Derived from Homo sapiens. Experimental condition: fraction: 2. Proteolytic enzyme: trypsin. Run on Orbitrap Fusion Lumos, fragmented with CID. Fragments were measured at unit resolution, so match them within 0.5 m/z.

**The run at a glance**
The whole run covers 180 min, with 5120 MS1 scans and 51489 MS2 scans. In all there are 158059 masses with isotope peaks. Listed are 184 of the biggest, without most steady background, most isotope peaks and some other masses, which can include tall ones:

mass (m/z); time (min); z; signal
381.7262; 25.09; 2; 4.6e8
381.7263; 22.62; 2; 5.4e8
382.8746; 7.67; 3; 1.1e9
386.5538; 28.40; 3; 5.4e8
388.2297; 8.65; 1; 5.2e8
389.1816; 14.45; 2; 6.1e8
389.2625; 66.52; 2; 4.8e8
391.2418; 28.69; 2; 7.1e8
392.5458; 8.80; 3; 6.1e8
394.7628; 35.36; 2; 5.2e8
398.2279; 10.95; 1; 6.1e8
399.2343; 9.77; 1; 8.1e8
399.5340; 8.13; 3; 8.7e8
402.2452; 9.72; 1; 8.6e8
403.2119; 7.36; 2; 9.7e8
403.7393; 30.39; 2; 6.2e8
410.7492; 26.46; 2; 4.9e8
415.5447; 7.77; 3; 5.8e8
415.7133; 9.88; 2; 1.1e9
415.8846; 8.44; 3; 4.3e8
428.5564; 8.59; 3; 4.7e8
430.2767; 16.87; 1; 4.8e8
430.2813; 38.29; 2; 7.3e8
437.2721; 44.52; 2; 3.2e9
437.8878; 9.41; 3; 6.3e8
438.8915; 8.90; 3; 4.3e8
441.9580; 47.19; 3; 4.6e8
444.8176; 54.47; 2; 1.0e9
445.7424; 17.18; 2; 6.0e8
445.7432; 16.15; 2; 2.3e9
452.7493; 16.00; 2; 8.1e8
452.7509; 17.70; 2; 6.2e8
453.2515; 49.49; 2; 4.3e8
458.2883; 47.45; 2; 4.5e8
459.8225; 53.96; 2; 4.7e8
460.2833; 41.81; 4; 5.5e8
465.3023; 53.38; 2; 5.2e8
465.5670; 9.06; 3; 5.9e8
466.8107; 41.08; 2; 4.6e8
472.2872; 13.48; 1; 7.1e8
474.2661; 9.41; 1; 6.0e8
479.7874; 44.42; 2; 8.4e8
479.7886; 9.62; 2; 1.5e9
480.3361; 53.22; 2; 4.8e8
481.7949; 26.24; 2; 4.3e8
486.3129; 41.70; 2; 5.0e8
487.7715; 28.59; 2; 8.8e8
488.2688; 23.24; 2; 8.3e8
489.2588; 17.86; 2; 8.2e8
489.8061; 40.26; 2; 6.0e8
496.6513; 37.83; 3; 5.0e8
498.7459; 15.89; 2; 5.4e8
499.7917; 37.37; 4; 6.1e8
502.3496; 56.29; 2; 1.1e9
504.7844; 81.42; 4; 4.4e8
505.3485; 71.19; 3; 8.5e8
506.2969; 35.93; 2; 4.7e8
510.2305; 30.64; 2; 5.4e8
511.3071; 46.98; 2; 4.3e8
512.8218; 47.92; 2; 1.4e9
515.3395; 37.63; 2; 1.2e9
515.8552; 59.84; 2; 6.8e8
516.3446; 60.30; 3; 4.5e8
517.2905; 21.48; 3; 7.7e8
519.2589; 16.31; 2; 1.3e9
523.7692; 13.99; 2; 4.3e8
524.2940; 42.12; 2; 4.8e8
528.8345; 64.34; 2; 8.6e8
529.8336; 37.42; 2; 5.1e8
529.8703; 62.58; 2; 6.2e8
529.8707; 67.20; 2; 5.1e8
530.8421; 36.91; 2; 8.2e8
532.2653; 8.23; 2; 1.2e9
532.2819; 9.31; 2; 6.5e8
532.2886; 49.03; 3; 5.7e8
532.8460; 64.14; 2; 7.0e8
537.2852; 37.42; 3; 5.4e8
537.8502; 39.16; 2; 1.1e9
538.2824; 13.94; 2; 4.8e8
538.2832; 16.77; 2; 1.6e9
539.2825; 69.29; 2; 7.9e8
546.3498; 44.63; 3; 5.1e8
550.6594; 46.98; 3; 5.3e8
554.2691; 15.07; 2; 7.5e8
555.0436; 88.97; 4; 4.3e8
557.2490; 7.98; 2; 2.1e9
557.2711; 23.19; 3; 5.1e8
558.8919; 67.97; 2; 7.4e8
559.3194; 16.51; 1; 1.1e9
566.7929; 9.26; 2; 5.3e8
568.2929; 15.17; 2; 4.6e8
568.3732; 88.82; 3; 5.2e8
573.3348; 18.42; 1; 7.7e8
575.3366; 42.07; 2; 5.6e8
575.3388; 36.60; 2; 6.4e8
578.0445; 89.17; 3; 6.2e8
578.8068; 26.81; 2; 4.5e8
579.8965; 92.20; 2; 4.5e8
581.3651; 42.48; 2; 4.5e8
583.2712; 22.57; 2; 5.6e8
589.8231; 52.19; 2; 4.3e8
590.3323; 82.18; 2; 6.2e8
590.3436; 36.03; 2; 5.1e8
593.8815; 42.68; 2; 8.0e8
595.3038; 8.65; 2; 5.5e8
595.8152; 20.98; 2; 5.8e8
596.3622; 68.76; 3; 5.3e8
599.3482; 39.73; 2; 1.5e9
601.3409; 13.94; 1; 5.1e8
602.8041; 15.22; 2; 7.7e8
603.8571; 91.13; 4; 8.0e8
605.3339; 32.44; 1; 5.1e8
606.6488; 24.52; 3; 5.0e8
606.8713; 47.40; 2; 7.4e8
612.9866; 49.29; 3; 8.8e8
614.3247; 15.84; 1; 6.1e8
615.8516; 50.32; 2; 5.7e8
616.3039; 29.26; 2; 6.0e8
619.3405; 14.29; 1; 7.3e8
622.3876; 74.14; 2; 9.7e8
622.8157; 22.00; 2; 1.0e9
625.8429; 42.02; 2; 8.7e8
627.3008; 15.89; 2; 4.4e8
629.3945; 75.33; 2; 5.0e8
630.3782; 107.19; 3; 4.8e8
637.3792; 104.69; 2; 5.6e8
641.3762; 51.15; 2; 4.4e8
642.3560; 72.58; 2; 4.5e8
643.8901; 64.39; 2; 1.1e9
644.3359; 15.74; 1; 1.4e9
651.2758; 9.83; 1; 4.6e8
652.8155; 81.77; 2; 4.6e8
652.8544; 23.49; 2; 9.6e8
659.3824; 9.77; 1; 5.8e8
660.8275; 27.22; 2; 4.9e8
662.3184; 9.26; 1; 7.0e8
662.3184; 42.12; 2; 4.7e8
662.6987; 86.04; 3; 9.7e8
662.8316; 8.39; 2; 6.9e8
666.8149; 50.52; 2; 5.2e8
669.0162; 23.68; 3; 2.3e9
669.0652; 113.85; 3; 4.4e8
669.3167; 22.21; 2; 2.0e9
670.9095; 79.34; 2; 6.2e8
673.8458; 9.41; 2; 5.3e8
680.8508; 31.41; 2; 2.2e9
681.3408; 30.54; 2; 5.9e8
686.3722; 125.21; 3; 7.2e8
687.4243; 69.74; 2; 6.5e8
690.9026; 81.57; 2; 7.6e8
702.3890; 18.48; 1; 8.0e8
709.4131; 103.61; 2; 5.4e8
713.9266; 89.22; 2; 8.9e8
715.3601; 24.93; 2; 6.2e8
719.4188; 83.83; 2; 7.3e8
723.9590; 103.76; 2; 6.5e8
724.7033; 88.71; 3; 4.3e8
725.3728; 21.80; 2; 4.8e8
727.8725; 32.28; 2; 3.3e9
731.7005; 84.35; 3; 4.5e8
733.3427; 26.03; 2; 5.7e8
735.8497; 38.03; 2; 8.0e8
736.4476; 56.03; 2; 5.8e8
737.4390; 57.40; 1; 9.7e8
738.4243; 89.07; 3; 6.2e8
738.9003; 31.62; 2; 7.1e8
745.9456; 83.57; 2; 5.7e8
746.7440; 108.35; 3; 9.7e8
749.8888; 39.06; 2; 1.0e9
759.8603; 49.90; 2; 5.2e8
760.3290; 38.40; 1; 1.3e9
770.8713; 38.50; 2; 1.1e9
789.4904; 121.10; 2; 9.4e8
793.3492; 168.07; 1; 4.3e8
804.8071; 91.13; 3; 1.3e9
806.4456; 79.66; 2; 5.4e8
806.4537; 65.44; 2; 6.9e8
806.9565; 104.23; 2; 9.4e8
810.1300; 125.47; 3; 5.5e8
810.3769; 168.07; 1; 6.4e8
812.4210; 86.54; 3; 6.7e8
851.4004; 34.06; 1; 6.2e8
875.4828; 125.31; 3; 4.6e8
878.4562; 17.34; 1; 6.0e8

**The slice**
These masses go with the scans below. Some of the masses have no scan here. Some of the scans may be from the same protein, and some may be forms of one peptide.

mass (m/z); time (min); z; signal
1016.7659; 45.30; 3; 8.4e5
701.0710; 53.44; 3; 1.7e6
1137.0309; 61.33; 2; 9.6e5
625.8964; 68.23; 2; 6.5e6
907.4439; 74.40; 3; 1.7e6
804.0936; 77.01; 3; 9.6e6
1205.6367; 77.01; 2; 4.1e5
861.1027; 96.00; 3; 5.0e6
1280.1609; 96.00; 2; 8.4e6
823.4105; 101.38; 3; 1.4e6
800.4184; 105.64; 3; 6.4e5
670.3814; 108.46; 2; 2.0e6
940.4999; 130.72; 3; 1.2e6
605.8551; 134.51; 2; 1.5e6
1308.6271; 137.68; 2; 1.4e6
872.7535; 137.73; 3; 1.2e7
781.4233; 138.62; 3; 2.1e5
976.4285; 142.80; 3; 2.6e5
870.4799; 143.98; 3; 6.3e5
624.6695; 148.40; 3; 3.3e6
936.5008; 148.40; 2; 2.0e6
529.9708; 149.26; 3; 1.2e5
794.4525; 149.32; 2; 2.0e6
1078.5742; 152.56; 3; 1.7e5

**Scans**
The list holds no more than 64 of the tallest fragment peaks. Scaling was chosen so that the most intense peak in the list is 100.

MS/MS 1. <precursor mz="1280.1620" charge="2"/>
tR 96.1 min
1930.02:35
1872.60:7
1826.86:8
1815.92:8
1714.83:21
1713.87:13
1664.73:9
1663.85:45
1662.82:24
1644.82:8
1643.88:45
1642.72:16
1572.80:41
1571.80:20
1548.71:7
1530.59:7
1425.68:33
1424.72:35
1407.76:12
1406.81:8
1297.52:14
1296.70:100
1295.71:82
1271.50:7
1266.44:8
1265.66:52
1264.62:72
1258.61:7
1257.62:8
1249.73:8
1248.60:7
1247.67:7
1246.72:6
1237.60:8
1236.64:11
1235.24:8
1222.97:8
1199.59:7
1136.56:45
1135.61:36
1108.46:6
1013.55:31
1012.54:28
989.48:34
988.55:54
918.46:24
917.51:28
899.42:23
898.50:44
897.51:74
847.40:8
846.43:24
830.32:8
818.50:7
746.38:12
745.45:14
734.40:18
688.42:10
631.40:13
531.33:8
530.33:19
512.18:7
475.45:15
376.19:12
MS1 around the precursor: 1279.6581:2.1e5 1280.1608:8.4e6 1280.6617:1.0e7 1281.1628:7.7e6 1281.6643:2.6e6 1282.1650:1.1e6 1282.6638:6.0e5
Peptide matches:
- (+229.16)-NSVTGGTAAFEPSVDYC(+57.02)VVK(+229.16) (prob. 99%)
Assigned peaks:
mz,ion
376.19,y1
475.45,y2
734.40,y4
897.51,y5
1012.54,y6
1295.71,y9
1424.72,y10
1571.80,y11
1642.72,y12
1713.87,y13
1108.46,y19²⁺
530.33,b3
631.40,b4
688.42,b5
745.45,b6
846.43,b7
917.51,b8
988.55,b9
1135.61,b10
1264.62,b11
1662.82,b15
1406.81,y10-H2O
1407.76,y10-NH3
512.18,b3-H2O
1246.72,b11-H2O
1247.67,b11-NH3
818.50,a7
1236.64,a11
531.33,b3 13C
847.40,b7 13C
898.50,y5 13C
989.48,b9 13C
1265.66,b11 13C
1425.68,y10 13C

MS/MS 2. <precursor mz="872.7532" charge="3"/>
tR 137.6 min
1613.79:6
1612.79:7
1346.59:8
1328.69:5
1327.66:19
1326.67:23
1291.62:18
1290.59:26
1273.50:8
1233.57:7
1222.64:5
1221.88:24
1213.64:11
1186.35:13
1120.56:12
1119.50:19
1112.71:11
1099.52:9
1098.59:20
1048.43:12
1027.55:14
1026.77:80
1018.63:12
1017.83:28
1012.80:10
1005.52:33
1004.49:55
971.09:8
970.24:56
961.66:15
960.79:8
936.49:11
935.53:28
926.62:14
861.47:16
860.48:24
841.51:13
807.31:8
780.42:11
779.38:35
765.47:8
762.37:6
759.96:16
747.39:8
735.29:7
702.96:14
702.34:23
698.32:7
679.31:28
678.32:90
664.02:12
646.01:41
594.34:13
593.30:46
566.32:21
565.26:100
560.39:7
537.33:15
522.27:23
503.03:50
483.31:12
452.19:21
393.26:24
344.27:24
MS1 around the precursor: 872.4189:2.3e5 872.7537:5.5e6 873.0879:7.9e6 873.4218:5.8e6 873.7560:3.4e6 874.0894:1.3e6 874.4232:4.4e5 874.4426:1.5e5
Peptide matches:
- (+229.16)-AC(+47.98)LISLGYDIGNDPQGEAEFAR (prob. 85%)
Assigned peaks:
mz,ion
393.26,y3
522.27,y4
593.30,y5
779.38,y7
1004.49,y9
503.03,y9²⁺
1119.50,y10
560.39,y10²⁺
1233.57,y11
1290.59,y12
646.01,y12²⁺
702.34,y13²⁺
759.96,y14²⁺
841.51,y15²⁺
926.62,y17²⁺
970.24,y18²⁺
1026.77,y19²⁺
452.19,b2
565.26,b3
678.32,b4
765.47,b5
935.53,b7
1098.59,b8
1213.64,b9
1326.67,b10
664.02,b10²⁺
1612.79,b13
807.31,b13²⁺
1012.80,b17²⁺
1048.43,b18²⁺
1112.71,b19²⁺
1186.35,b20²⁺
1221.88,b21²⁺
762.37,y7-NH3
1273.50,y12-NH3
747.39,b5-H2O
860.48,b6-H2O
537.33,a3
566.32,b3 13C
594.34,y5 13C
679.31,b4 13C
780.42,y7 13C
861.47,b6-H2O 13C
936.49,b7 13C
1005.52,y9 13C
1099.52,b8 13C
1120.56,y10 13C
1291.62,y12 13C
1327.66,b10 13C
1613.79,b13 13C

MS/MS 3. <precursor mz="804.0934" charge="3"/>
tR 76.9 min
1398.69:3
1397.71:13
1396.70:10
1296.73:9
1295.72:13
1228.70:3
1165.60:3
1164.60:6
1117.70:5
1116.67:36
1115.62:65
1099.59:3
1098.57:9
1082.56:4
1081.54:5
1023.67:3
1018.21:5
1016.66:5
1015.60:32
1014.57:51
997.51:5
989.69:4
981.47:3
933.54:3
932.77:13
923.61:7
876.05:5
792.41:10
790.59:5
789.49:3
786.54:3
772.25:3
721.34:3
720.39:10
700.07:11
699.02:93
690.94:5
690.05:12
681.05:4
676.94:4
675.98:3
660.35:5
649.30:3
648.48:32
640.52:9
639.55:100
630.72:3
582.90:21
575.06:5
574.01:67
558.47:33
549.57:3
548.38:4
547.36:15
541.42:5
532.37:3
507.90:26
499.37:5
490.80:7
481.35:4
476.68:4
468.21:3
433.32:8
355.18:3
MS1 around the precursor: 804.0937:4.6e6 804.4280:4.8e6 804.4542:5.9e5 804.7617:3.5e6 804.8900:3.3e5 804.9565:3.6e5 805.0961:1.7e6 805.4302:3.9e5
Peptide matches:
- (+229.16)-M(+15.99)AGTNPYTTITPQEINGK(+229.16) (prob. 99%)
Assigned peaks:
mz,ion
433.32,y2
547.36,y3
660.35,y4
789.49,y5
1014.57,y7
507.90,y7²⁺
1115.62,y8
558.47,y8²⁺
1228.70,y9
720.39,b5
1081.54,b8
1295.72,b10
648.48,b10²⁺
1396.70,b11
699.02,b11²⁺
876.05,b14²⁺
932.77,b15²⁺
989.69,b16²⁺
1098.57,y8-NH3
1164.60,b9-H2O
582.90,b9-H2O²⁺
639.55,b10-H2O²⁺
690.05,b11-H2O²⁺
923.61,b15-H2O²⁺
548.38,y3 13C
721.34,b5 13C
1015.60,y7 13C
1082.56,b8 13C
1099.59,y8-NH3 13C
1116.67,y8 13C
1296.73,b10 13C

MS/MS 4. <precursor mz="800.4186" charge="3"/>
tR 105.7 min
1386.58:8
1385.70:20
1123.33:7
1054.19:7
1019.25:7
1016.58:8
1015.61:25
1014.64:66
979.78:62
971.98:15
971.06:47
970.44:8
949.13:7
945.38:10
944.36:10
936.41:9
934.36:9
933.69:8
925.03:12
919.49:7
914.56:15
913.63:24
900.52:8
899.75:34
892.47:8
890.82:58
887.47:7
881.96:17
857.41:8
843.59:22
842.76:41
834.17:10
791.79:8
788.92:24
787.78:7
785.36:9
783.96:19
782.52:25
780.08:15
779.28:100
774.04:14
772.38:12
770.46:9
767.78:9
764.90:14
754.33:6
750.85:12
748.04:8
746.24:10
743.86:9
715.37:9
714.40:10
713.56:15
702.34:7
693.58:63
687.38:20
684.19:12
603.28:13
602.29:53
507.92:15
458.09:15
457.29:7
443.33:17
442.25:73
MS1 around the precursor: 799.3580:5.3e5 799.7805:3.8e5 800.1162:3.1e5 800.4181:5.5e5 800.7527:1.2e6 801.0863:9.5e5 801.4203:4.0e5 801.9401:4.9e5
Peptide matches:
- (+229.16)-GLSLIEATPENDNTLC(+57.02)PGLR (prob. 90%)
Assigned peaks:
mz,ion
442.25,y4
602.29,y5
1385.70,y12
693.58,y12²⁺
743.86,y13²⁺
779.28,y14²⁺
713.56,b5
913.63,b7
1014.64,b8
899.75,b15²⁺
979.78,b16²⁺
770.46,y14-H2O²⁺
834.17,b14-H2O²⁺
890.82,b15-H2O²⁺
1019.25,b17-H2O²⁺
842.76,b14²⁺ or b6
443.33,y4 13C
603.28,y5 13C
914.56,b7 13C
1015.61,b8 13C
1386.58,y12 13C

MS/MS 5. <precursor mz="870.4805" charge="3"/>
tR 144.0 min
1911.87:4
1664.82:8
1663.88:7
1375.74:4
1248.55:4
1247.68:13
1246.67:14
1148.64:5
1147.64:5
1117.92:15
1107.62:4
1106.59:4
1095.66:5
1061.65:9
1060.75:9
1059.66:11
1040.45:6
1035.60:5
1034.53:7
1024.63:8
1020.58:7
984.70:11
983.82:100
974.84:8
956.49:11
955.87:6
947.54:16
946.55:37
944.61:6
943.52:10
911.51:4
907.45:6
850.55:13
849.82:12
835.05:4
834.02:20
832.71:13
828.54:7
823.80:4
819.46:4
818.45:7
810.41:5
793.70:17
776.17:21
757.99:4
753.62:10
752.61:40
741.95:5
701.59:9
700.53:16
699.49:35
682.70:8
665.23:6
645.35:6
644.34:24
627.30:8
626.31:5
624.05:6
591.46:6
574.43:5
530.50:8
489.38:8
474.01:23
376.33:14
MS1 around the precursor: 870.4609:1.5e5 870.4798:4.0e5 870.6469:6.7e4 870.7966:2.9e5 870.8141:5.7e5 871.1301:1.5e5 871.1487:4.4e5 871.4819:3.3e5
Peptide matches:
- TDLSNIPGLLAIDQVLPEESQK(+229.16) (prob. 99%)
Assigned peaks:
mz,ion
376.33,y1
591.46,y3
946.55,y6
474.01,y6²⁺
1059.66,y7
530.50,y7²⁺
757.99,y11²⁺
793.70,y12²⁺
849.82,y13²⁺
983.82,y16²⁺
644.34,b6
911.51,b9
1024.63,b10
1095.66,b11
776.17,b15²⁺
1663.88,b16
832.71,b16²⁺
1117.92,b21²⁺
574.43,y3-NH3
626.31,b6-H2O
627.30,b6-NH3
645.35,b6 13C
947.54,y6 13C
1060.75,y7 13C
1664.82,b16 13C

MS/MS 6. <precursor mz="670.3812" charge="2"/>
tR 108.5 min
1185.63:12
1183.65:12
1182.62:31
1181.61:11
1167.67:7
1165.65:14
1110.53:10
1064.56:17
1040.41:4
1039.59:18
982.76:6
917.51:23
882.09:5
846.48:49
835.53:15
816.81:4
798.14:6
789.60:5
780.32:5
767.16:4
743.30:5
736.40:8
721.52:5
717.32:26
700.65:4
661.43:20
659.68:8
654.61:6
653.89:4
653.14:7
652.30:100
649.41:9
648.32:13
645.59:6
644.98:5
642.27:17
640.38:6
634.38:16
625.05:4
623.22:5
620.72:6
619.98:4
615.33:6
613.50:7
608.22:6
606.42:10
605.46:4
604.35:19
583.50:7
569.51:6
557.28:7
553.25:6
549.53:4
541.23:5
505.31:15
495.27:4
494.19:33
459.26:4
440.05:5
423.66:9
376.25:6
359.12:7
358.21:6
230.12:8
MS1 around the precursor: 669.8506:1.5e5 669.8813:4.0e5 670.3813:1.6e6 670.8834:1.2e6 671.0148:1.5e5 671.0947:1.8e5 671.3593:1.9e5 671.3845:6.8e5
Peptide matches:
- (+229.16)-AGFVIEAFTR (prob. 99%)
Assigned peaks:
mz,ion
494.19,y4
623.22,y5
736.40,y6
835.53,y7
1039.59,y9
358.21,b2
505.31,b3
604.35,b4
717.32,b5
846.48,b6
917.51,b7
1064.56,b8
1165.65,b9
661.43,p-H2O²⁺
495.27,y4 13C
605.46,b4 13C
1040.41,y9 13C

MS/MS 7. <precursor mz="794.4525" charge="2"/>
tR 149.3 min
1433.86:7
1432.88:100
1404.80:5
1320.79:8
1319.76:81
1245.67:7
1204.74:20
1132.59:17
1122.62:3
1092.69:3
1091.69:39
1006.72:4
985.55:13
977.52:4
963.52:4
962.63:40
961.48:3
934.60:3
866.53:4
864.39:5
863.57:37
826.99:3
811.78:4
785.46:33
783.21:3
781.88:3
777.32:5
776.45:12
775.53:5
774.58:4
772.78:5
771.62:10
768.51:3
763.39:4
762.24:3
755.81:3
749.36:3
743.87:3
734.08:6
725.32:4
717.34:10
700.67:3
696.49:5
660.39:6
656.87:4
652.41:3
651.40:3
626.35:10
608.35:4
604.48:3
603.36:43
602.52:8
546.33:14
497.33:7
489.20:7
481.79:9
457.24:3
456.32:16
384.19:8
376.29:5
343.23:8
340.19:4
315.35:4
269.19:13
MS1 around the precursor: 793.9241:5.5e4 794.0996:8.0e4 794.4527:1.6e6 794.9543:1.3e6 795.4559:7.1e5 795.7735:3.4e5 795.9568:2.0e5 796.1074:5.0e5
Peptide matches:
- (+229.16)-LIFPYVELDLH (prob. 99%)
Assigned peaks:
mz,ion
269.19,y2
384.19,y3
497.33,y4
626.35,y5
725.32,y6
985.55,y8
1132.59,y9
1245.67,y10
343.23,b1
456.32,b2
603.36,b3
863.57,b5
962.63,b6
1091.69,b7
1204.74,b8
1319.76,b9
1432.88,b10
608.35,y5-H2O
315.35,a1
934.60,a6
785.46,p-H2O²⁺
457.24,b2 13C
604.48,b3 13C
864.39,b5 13C
963.52,b6 13C
1092.69,b7 13C
1320.79,b9 13C
1433.86,b10 13C

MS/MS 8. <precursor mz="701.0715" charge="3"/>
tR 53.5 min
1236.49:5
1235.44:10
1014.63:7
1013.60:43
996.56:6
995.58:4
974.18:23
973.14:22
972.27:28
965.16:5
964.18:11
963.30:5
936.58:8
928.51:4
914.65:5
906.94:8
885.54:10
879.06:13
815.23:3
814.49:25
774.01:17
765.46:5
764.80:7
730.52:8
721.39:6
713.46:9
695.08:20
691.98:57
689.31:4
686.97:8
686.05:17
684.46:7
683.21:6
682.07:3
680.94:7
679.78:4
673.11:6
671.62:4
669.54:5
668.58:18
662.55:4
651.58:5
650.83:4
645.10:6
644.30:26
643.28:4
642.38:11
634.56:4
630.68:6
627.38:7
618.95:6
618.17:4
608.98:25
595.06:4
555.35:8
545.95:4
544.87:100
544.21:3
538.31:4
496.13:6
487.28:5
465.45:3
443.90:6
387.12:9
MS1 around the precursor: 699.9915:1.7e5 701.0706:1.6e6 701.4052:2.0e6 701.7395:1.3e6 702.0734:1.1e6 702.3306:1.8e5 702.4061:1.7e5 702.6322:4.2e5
Peptide matches:
- (+229.16)-GK(+229.16)ELSDQATASPIVAR (prob. 99%)
Assigned peaks:
mz,ion
555.35,y5
642.38,y6
713.46,y7
814.49,y8
885.54,y9
1013.60,y10
387.12,b3²⁺
487.28,b5²⁺
544.87,b6²⁺
608.98,b7²⁺
730.52,b10²⁺
774.01,b11²⁺
879.06,b13²⁺
928.51,b14²⁺
964.18,b15²⁺
538.31,y5-NH3
995.58,y10-H2O
996.56,y10-NH3
627.38,b2-NH3
686.05,b9-H2O²⁺
644.30,b8²⁺ or b2
643.28,y6 13C
1014.63,y10 13C

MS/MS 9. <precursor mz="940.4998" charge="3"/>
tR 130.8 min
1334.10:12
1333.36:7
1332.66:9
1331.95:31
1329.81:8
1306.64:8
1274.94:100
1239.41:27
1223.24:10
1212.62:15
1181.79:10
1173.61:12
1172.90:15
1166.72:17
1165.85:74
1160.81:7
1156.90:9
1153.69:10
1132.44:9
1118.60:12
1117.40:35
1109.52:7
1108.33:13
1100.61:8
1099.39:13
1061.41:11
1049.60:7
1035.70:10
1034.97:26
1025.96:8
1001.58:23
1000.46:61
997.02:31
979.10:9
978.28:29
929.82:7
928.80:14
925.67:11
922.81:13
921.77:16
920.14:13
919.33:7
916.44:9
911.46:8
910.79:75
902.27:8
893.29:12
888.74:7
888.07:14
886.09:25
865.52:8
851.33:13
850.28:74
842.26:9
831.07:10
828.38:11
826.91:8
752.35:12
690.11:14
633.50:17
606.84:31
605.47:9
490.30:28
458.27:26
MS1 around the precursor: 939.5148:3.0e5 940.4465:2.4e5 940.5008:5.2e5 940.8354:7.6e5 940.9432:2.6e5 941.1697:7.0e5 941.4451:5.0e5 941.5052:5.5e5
Peptide matches: no reliable match

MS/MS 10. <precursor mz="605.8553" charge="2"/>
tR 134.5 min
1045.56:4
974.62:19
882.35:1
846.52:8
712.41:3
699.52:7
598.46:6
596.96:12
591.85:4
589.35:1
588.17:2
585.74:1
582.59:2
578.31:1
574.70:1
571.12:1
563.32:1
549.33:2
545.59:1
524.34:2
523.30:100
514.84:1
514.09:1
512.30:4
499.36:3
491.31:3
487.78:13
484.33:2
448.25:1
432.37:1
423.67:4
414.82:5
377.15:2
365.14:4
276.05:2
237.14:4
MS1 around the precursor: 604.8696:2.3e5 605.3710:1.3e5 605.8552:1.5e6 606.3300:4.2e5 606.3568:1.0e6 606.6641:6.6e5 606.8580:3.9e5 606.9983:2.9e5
Peptide matches:
- (+229.16)-LGVVTFQAF (prob. 99%)
Assigned peaks:
mz,ion
237.14,y2
365.14,y3
512.30,y4
712.41,y6
499.36,b3
598.46,b4
699.52,b5
846.52,b6
974.62,b7
1045.56,b8
596.96,p-H2O²⁺

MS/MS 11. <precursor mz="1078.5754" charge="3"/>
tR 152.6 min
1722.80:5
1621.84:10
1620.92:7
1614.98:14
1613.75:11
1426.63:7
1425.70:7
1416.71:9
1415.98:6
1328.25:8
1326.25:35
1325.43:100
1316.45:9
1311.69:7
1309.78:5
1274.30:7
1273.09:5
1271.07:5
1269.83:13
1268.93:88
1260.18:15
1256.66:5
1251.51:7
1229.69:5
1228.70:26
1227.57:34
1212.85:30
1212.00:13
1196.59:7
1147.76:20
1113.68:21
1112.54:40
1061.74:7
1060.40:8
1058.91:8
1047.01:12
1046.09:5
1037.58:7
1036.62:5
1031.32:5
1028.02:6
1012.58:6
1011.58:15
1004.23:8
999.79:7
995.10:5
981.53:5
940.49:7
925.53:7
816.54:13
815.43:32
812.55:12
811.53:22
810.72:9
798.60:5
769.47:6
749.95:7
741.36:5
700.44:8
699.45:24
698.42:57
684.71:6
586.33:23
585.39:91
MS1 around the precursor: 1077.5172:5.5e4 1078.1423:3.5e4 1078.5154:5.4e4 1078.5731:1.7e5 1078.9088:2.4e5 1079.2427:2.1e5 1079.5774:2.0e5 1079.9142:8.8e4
Peptide matches:
- (+229.16)-GLTQADPSLDPTSTPVDNLAAEILPAELR (prob. 90%)
Assigned peaks:
mz,ion
585.39,y5
698.42,y6
811.53,y7
940.49,y8
1011.58,y9
1309.78,y12
1620.92,y15
810.72,y15²⁺
1004.23,y19²⁺
1061.74,y20²⁺
815.43,b6
1227.57,b10
1425.70,b12
1613.75,b14
1147.76,b21²⁺
1212.00,b22²⁺
1268.93,b23²⁺
1325.43,b24²⁺
995.10,y19-H2O²⁺
981.53,b8-H2O
1316.45,b24-H2O²⁺
1112.54,b9 or b20²⁺
586.33,y5 13C
699.45,y6 13C
812.55,y7 13C
816.54,b6 13C
1012.58,y9 13C
1228.70,b10 13C
1426.63,b12 13C

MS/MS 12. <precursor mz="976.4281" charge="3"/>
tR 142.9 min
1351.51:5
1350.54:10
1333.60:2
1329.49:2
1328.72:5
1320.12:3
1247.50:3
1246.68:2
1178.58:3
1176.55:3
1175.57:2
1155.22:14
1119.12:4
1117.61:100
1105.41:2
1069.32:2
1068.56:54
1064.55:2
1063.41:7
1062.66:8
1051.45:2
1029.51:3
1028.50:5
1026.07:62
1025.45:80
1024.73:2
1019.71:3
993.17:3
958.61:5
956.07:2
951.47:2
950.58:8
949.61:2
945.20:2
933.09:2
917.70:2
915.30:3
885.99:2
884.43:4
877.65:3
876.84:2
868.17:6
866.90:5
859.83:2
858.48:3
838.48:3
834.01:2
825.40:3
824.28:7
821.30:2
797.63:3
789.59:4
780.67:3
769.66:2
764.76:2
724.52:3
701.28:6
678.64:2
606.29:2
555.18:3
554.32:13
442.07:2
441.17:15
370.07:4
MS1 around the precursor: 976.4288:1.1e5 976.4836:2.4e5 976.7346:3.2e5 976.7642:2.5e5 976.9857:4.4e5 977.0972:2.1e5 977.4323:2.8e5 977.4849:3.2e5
Peptide matches:
- (+229.16)-DSEEMEIDGDPFSAFGFSMNGYPR (prob. 90%)
Assigned peaks:
mz,ion
824.28,y7
1028.50,y9
1175.57,y10
1333.60,y12
1178.58,b8
1350.54,b10
876.84,b14²⁺
1328.72,b22²⁺
825.40,y7 13C
1029.51,y9 13C
1351.51,b10 13C

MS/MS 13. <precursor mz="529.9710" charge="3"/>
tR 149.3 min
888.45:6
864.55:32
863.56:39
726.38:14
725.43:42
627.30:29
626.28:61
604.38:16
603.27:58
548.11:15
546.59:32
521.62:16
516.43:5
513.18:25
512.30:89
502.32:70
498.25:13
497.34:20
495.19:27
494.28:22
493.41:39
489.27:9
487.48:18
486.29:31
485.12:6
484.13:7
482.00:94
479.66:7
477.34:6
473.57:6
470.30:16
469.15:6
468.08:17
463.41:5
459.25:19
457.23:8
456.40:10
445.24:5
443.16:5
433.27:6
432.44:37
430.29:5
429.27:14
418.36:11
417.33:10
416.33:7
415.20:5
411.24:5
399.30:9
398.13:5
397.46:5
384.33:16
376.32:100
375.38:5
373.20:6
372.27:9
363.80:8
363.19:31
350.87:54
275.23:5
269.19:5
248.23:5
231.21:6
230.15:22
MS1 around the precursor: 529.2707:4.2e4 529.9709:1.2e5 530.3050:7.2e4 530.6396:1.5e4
Same neutral mass as scan 7, in a different charge state and at about the same time. Shared peaks include scan 7's b2, b5, y2, y3, y4, y5 and y6.
Peptide matches:
- (+229.16)-LIFPYVELDLH (prob. 99%)
Assigned peaks:
mz,ion
269.19,y2
384.33,y3
497.34,y4
626.28,y5
725.43,y6
363.19,y6²⁺
888.45,y7
493.41,y8²⁺
456.40,b2
863.56,b5
432.44,b5²⁺
482.00,b6²⁺
546.59,b7²⁺
603.27,b8²⁺ or b3
627.30,y5 13C
726.38,y6 13C

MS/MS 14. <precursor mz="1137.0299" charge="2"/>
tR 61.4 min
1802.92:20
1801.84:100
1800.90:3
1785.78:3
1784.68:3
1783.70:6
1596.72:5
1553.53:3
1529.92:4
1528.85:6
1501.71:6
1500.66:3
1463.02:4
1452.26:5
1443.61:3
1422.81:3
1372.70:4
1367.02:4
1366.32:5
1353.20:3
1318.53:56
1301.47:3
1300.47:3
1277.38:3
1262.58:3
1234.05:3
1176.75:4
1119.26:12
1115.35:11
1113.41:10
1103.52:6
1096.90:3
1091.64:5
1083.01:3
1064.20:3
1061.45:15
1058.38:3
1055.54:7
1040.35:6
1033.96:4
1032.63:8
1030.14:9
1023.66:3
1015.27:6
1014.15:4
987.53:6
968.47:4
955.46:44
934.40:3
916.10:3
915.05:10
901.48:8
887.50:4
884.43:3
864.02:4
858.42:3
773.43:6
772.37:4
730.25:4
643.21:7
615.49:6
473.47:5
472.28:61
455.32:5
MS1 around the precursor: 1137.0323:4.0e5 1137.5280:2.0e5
Peptide matches:
- (+229.16)-ENGLEEC(+57.02)AGEPLSADPEAR (prob. 99%)
Assigned peaks:
mz,ion
472.28,y4
858.42,y8
955.46,y9
1372.70,y13
1501.71,y14
1800.90,y17
772.37,b5
901.48,b6
1061.45,b7
1318.53,b10
1528.85,b12
1801.84,b15
884.43,b6-NH3
1115.35,b8-NH3
615.49,a4
473.47,y4 13C
1529.92,b12 13C
1802.92,b15 13C

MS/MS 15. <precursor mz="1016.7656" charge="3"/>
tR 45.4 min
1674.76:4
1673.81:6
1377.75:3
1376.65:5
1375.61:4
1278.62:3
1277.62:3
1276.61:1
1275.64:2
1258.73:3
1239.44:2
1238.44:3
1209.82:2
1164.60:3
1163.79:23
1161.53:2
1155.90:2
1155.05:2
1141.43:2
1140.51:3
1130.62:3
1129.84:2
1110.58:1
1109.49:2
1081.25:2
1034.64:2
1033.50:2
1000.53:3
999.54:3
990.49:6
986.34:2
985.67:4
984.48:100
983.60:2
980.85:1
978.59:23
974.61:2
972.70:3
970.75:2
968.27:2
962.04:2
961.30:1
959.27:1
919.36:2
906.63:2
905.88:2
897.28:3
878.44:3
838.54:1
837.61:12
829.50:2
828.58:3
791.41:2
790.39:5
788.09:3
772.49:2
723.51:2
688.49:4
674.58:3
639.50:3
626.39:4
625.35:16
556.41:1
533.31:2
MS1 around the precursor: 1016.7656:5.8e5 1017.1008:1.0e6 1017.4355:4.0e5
Peptide matches:
- (+229.16)-YYS(+79.97)PC(+57.02)EEHPAETNQNEGAESGTIR (prob. 99%)
Assigned peaks:
mz,ion
533.31,y5
790.39,y8
919.36,y9
1033.50,y10
1161.53,y11
1275.64,y12
1376.65,y13
1673.81,y16
837.61,y16²⁺
905.88,y17²⁺
1163.79,y21²⁺
1238.44,b7
1375.61,b8
625.35,b3-H3PO4
1140.51,b7-H3PO4
1277.62,b8-H3PO4
639.50,b8-H3PO4²⁺
788.09,b11-H3PO4²⁺
878.44,b12-H2O²⁺
999.54,b14-H2O²⁺
1081.25,b16-H3PO4²⁺
984.48,p-H3PO4³⁺
626.39,b3-H3PO4 13C
791.41,y8 13C
1141.43,b7-H3PO4 13C
1239.44,b7 13C
1276.61,y12 13C
1278.62,b8-H3PO4 13C
1377.75,y13 13C
1674.76,y16 13C

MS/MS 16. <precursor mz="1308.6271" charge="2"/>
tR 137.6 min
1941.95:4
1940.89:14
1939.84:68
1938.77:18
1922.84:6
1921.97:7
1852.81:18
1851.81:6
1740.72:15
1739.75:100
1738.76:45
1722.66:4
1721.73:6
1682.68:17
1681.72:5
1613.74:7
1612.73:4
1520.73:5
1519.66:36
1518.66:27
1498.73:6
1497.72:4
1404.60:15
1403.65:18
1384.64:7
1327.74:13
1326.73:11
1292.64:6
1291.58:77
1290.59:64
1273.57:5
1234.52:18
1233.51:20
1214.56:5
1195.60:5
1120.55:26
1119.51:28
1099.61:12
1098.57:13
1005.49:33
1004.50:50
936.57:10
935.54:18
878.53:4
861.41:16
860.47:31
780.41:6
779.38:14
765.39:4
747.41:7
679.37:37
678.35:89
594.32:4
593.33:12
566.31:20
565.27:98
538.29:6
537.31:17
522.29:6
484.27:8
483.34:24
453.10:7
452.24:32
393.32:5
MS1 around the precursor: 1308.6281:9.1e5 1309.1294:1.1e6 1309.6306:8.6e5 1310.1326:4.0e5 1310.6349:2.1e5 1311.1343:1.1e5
The same neutral mass as scan 2, at another charge and at about the same time. Recurring here: scan 2's y3, y4, y5, y7, y9, y10, y11 and y12.
Peptide matches:
- (+229.16)-AC(+47.98)LISLGYDIGNDPQGEAEFAR (prob. 85%)
Assigned peaks:
mz,ion
393.32,y3
522.29,y4
593.33,y5
779.38,y7
1004.50,y9
1119.51,y10
1233.51,y11
1290.59,y12
1403.65,y13
1518.66,y14
1681.72,y15
1738.76,y16
1851.81,y17
1938.77,y18
452.24,b2
565.27,b3
678.35,b4
765.39,b5
878.53,b6
935.54,b7
1098.57,b8
1326.73,b10
1497.72,b12
1612.73,b13
1273.57,y12-NH3
1721.73,y16-NH3
1921.97,y18-NH3
747.41,b5-H2O
860.47,b6-H2O
1195.60,b9-H2O
537.31,a3
453.10,b2 13C
566.31,b3 13C
594.32,y5 13C
679.37,b4 13C
780.41,y7 13C
861.41,b6-H2O 13C
936.57,b7 13C
1005.49,y9 13C
1234.52,y11 13C
1404.60,y13 13C
1722.66,y16-NH3 13C
1922.84,y18-NH3 13C

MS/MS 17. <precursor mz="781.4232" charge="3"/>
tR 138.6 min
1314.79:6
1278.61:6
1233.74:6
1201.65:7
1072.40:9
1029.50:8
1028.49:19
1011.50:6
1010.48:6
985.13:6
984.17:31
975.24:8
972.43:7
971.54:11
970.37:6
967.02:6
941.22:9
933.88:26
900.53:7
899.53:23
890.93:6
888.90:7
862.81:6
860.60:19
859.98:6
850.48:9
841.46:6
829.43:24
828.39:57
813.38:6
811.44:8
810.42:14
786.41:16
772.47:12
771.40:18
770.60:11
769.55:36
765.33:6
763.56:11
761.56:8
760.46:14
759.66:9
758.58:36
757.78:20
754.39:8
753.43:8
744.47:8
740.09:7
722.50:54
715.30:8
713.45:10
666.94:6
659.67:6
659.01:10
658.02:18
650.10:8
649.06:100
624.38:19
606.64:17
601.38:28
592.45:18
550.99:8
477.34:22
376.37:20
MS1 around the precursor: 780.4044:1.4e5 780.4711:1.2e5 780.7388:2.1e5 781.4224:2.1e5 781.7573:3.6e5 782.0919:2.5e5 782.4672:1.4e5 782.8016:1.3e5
Peptide matches:
- (+229.16)-ALEEVSIETIEAGFM(+15.99)TK(+229.16) (prob. 99%)
Assigned peaks:
mz,ion
376.37,y1
477.34,y2
624.38,y3
828.39,y5
899.53,y6
1028.49,y7
971.54,b7
550.99,b8²⁺
1201.65,b9
601.38,b9²⁺
1314.79,b10
658.02,b10²⁺
722.50,b11²⁺
757.78,b12²⁺
859.98,b14²⁺
933.88,b15²⁺
984.17,b16²⁺
810.42,y5-H2O
1010.48,y7-H2O
1011.50,y7-NH3
592.45,b9-H2O²⁺
649.06,b10-H2O²⁺
713.45,b11-H2O²⁺
975.24,b16-H2O²⁺
753.43,b5-H2O or y4-H2O
771.40,y4 or b5
786.41,y12²⁺ or b13²⁺
829.43,y5 13C
972.43,b7 13C
1029.50,y7 13C

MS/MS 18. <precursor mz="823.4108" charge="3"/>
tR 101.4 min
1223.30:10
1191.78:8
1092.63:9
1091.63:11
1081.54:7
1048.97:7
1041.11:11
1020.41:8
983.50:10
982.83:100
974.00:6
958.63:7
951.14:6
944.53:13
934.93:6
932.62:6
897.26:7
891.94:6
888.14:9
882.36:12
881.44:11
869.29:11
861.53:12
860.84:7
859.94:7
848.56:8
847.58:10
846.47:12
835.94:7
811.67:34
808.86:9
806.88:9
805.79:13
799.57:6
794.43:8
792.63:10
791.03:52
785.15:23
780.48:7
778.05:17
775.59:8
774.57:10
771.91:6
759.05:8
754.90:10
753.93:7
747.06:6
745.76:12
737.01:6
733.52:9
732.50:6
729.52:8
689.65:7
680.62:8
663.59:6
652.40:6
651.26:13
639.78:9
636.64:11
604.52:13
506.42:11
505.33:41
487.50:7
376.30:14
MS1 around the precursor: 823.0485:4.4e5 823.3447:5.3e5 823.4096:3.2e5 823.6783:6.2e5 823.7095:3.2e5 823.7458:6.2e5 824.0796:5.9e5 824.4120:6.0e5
Peptide matches:
- (+229.16)-M(+15.99)VSDINN(+0.98)AWGC(+57.02)LEQVEK(+229.16) (prob. 55%)
- (+229.16)-M(+15.99)VSDIN(+0.98)NAWGC(+57.02)LEQVEK(+229.16) (prob. 40%)
Same sequence; the site is what is uncertain.
Assigned peaks, assuming the first:
mz,ion
376.30,y1
505.33,y2
604.52,y3
732.50,y4
861.53,y5
1191.78,y8
689.65,y9²⁺
1020.41,b7
1091.63,b8
639.78,b9²⁺
869.29,b13²⁺
982.83,b15²⁺
944.53,y14-H2O²⁺
859.94,b13-H2O²⁺
506.42,y2 13C
1092.63,b8 13C

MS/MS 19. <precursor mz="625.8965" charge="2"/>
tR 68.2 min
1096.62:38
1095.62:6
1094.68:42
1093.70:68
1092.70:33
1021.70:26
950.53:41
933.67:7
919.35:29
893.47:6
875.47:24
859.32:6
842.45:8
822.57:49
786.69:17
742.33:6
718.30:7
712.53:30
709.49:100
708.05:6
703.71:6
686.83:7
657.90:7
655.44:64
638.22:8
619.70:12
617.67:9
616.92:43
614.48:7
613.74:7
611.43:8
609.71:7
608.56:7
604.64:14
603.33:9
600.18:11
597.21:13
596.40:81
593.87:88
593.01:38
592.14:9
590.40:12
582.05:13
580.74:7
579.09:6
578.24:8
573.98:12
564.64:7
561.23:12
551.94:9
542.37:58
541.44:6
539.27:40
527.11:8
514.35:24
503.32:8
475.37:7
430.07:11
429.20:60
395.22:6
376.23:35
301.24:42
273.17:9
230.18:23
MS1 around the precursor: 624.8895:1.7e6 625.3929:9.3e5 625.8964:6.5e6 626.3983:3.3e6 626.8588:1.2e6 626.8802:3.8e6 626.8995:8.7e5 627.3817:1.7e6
Peptide matches:
- (+229.16)-AQILGYK(+229.16) (prob. 99%)
Assigned peaks:
mz,ion
376.23,y1
539.27,y2
596.40,y3
709.49,y4
822.57,y5
950.53,y6
301.24,b1
429.20,b2
542.37,b3
655.44,b4
712.53,b5
875.47,b6
933.67,y6-NH3
273.17,a1
514.35,a3
616.92,p-H2O²⁺
430.07,b2 13C
597.21,y3 13C

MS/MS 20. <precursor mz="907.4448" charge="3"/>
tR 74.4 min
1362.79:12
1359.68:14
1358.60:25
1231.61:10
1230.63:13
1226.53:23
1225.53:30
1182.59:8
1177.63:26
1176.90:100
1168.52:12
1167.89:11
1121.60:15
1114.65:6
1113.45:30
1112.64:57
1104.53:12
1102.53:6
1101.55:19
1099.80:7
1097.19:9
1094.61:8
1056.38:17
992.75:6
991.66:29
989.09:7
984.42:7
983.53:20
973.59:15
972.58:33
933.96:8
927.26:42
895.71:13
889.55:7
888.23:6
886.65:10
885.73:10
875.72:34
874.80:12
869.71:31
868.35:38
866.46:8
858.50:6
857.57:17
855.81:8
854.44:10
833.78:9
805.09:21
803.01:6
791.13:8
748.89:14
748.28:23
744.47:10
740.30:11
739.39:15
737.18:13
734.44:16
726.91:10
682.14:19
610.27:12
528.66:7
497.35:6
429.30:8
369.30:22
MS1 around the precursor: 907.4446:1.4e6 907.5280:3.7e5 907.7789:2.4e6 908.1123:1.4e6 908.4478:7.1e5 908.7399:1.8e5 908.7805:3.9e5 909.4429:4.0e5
Peptide matches:
- (+229.16)-QAVSELDEEQHLEDEELQPPR (prob. 99%)
Assigned peaks:
mz,ion
369.30,y3
497.35,y4
610.27,y5
739.39,y6
868.35,y7
983.53,y8
1225.53,y10
1362.79,y11
682.14,y11²⁺
874.80,y14²⁺
989.09,y16²⁺
1097.19,y18²⁺
429.30,b2
744.47,b5
857.57,b6
972.58,b7
1101.55,b8
1230.63,b9
1358.60,b10
748.28,b11²⁺
805.09,b12²⁺
869.71,b13²⁺
927.26,b14²⁺
991.66,b15²⁺
1056.38,b16²⁺
1176.90,b18²⁺
1094.61,y9-H2O
1112.64,y9 or b17²⁺
858.50,b6 13C
973.59,b7 13C
984.42,y8 13C
1102.53,b8 13C
1226.53,y10 13C
1231.61,b9 13C
1359.68,b10 13C

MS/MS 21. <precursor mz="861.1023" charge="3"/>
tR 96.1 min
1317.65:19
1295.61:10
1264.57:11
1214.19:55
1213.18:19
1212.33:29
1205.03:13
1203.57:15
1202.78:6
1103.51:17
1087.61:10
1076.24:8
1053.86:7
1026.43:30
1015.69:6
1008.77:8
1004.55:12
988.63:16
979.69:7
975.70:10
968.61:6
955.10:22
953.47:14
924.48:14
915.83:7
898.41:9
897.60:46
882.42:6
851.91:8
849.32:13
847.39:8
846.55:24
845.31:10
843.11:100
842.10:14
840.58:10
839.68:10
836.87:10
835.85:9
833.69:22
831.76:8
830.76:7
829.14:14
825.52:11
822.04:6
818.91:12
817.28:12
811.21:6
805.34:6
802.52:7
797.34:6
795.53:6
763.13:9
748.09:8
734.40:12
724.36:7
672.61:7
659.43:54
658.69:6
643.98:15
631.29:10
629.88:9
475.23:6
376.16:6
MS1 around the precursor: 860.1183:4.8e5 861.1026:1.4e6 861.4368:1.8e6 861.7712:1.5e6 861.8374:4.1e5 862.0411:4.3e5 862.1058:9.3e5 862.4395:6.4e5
Compared with scan 1, the neutral mass is about 21.98 Da heavier. Recurring here: scan 1's b7, b9, b11, y4 and y5. Shifted by that mass: that scan's y9 to 1317.65.
Peptide matches:
- (+229.16)-NSVTGGTAAFEPSVDYC(+57.02)VVK(+229.16) + a sodium ion in place of a proton (+21.982 Da) (site open) (prob. 90%)
Assigned peaks:
mz,ion
734.40,y4
897.60,y5
1317.65,y9
659.43,y9²⁺
797.34,y11²⁺
1026.43,y17²⁺
1076.24,y18²⁺
846.55,b7
988.63,b9
1264.57,b11
843.11,b15²⁺
924.48,b16²⁺
1004.55,b17²⁺
1103.51,b19²⁺
1202.78,y8-H2O
672.61,b12-H2O²⁺
847.39,b7 13C
898.41,y5 13C

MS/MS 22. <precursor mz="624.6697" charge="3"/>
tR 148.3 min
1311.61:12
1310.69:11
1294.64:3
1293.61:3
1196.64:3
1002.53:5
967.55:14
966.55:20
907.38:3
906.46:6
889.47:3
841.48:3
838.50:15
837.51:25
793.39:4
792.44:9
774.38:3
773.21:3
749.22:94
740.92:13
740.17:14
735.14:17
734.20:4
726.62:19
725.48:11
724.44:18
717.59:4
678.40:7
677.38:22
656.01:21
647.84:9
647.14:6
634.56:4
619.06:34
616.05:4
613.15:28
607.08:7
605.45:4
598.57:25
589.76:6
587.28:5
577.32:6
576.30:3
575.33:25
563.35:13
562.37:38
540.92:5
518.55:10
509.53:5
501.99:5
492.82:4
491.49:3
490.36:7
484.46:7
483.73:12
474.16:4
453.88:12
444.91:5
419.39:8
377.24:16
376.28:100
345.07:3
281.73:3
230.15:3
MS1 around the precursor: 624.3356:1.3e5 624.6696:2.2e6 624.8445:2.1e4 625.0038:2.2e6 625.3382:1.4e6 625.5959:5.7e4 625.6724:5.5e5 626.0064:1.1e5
Peptide matches:
- (+229.16)-FLSFLENDDWK(+229.16) (prob. 99%)
Assigned peaks:
mz,ion
376.28,y1
562.37,y2
281.73,y2²⁺
677.38,y3
792.44,y4
906.46,y5
453.88,y5²⁺
518.55,y6²⁺
490.36,b2
577.32,b3
724.44,b4
837.51,b5
419.39,b5²⁺
966.55,b6
483.73,b6²⁺
540.92,b7²⁺
598.57,b8²⁺
1310.69,b9
656.01,b9²⁺
749.22,b10²⁺
774.38,y4-H2O
889.47,y5-NH3
1293.61,b9-NH3
619.06,p-H2O³⁺
491.49,b2 13C
563.35,y2 13C
678.40,y3 13C
725.48,b4 13C
793.39,y4 13C
838.50,b5 13C
907.38,y5 13C
967.55,b6 13C
1294.64,b9-NH3 13C

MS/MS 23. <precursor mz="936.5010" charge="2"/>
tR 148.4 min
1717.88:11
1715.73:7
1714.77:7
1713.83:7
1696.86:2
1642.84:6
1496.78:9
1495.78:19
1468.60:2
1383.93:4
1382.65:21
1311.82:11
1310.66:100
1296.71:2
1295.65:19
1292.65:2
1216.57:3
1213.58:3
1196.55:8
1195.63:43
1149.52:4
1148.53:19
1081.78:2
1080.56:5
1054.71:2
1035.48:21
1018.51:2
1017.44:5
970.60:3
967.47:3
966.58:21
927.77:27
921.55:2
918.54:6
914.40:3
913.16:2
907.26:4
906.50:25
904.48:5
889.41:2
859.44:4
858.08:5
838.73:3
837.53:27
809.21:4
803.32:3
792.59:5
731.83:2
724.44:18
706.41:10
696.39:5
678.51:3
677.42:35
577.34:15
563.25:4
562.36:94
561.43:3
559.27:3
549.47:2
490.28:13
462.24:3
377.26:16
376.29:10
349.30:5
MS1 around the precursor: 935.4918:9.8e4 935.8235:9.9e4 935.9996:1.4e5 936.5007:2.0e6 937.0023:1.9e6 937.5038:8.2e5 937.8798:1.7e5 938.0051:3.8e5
Same neutral mass as scan 22, at another charge and at about the same time. Shared peaks include scan 22's b4, b5, b6, b9, y1, y2, y3 and y5.
Peptide matches:
- (+229.16)-FLSFLENDDWK(+229.16) (prob. 99%)
Assigned peaks:
mz,ion
376.29,y1
562.36,y2
677.42,y3
906.50,y5
1035.48,y6
1148.53,y7
1295.65,y8
1382.65,y9
1495.78,y10
377.26,b1
490.28,b2
577.34,b3
724.44,b4
837.53,b5
966.58,b6
1080.56,b7
1195.63,b8
1310.66,b9
1496.78,b10
889.41,y5-NH3
1017.44,y6-H2O
559.27,b3-H2O
706.41,b4-H2O
1292.65,b9-H2O
349.30,a1
462.24,a2
549.47,a3
696.39,a4
927.77,p-H2O²⁺
563.25,y2 13C
678.51,y3 13C
838.73,b5 13C
967.47,b6 13C
1149.52,y7 13C
1196.55,b8 13C
1296.71,y8 13C
1311.82,b9 13C

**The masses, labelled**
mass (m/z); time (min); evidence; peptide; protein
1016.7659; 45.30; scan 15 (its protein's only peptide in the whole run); (+229.16)-YYS(+79.97)PC(+57.02)EEHPAETNQNEGAESGTIR; ARHGEF35 (rests on one peptide)
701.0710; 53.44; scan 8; (+229.16)-GK(+229.16)ELSDQATASPIVAR; WDR44
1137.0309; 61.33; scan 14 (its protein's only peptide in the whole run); (+229.16)-ENGLEEC(+57.02)AGEPLSADPEAR; ZNF592 (rests on one peptide)
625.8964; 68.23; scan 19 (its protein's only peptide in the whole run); (+229.16)-AQILGYK(+229.16); OFD1 (rests on one peptide)
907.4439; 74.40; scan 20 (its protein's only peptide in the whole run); (+229.16)-QAVSELDEEQHLEDEELQPPR; INCENP (rests on one peptide)
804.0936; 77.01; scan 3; (+229.16)-M(+15.99)AGTNPYTTITPQEINGK(+229.16); ACTN1
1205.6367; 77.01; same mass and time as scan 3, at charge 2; (+229.16)-M(+15.99)AGTNPYTTITPQEINGK(+229.16); ACTN1
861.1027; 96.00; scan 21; (+229.16)-NSVTGGTAAFEPSVDYC(+57.02)VVK(+229.16) + a sodium ion in place of a proton (+21.982 Da) (site open); CAD
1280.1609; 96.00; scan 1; (+229.16)-NSVTGGTAAFEPSVDYC(+57.02)VVK(+229.16); CAD
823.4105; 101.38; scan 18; (+229.16)-M(+15.99)VSDINN(+0.98)AWGC(+57.02)LEQVEK(+229.16) (site uncertain); ACTN1
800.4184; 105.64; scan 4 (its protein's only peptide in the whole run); (+229.16)-GLSLIEATPENDNTLC(+57.02)PGLR; CCNG2 (rests on one peptide)
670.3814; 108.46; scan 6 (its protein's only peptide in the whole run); (+229.16)-AGFVIEAFTR; METTL9 (rests on one peptide)
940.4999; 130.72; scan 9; unlabelled; -
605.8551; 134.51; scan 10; (+229.16)-LGVVTFQAF; ACTN1
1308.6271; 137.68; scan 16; (+229.16)-AC(+47.98)LISLGYDIGNDPQGEAEFAR; ACTN1
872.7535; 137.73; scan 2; (+229.16)-AC(+47.98)LISLGYDIGNDPQGEAEFAR; ACTN1
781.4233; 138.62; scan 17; (+229.16)-ALEEVSIETIEAGFM(+15.99)TK(+229.16); IDH1
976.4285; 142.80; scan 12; (+229.16)-DSEEMEIDGDPFSAFGFSMNGYPR; DNAJB4
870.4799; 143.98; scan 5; TDLSNIPGLLAIDQVLPEESQK(+229.16); WDR44
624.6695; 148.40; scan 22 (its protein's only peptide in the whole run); (+229.16)-FLSFLENDDWK(+229.16); FAM111A (rests on one peptide)
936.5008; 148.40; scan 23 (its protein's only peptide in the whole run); (+229.16)-FLSFLENDDWK(+229.16); FAM111A (rests on one peptide)
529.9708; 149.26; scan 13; (+229.16)-LIFPYVELDLH; IDH1
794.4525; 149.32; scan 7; (+229.16)-LIFPYVELDLH; IDH1
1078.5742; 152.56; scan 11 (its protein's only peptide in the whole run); (+229.16)-GLTQADPSLDPTSTPVDNLAAEILPAELR; HOOK2 (rests on one peptide)

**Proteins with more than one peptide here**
- Scans 2, 3, 10, 16 and 18: 4 peptides of Alpha-actinin-1 (ACTN1, P12814). These scans cover residues 360-376, 586-603, 773-794 and 804-812 of its 892 residues.
- Scans 5 and 8: 2 peptides of WD repeat-containing protein 44 (WDR44, Q5JSH3). These scans cover residues 86-123 of its 913 residues.
- Scans 7, 13 and 17: 2 peptides of Isocitrate dehydrogenase [NADP] cytoplasmic (IDH1, O75874). These scans cover residues 30-40 and 358-374 of its 414 residues.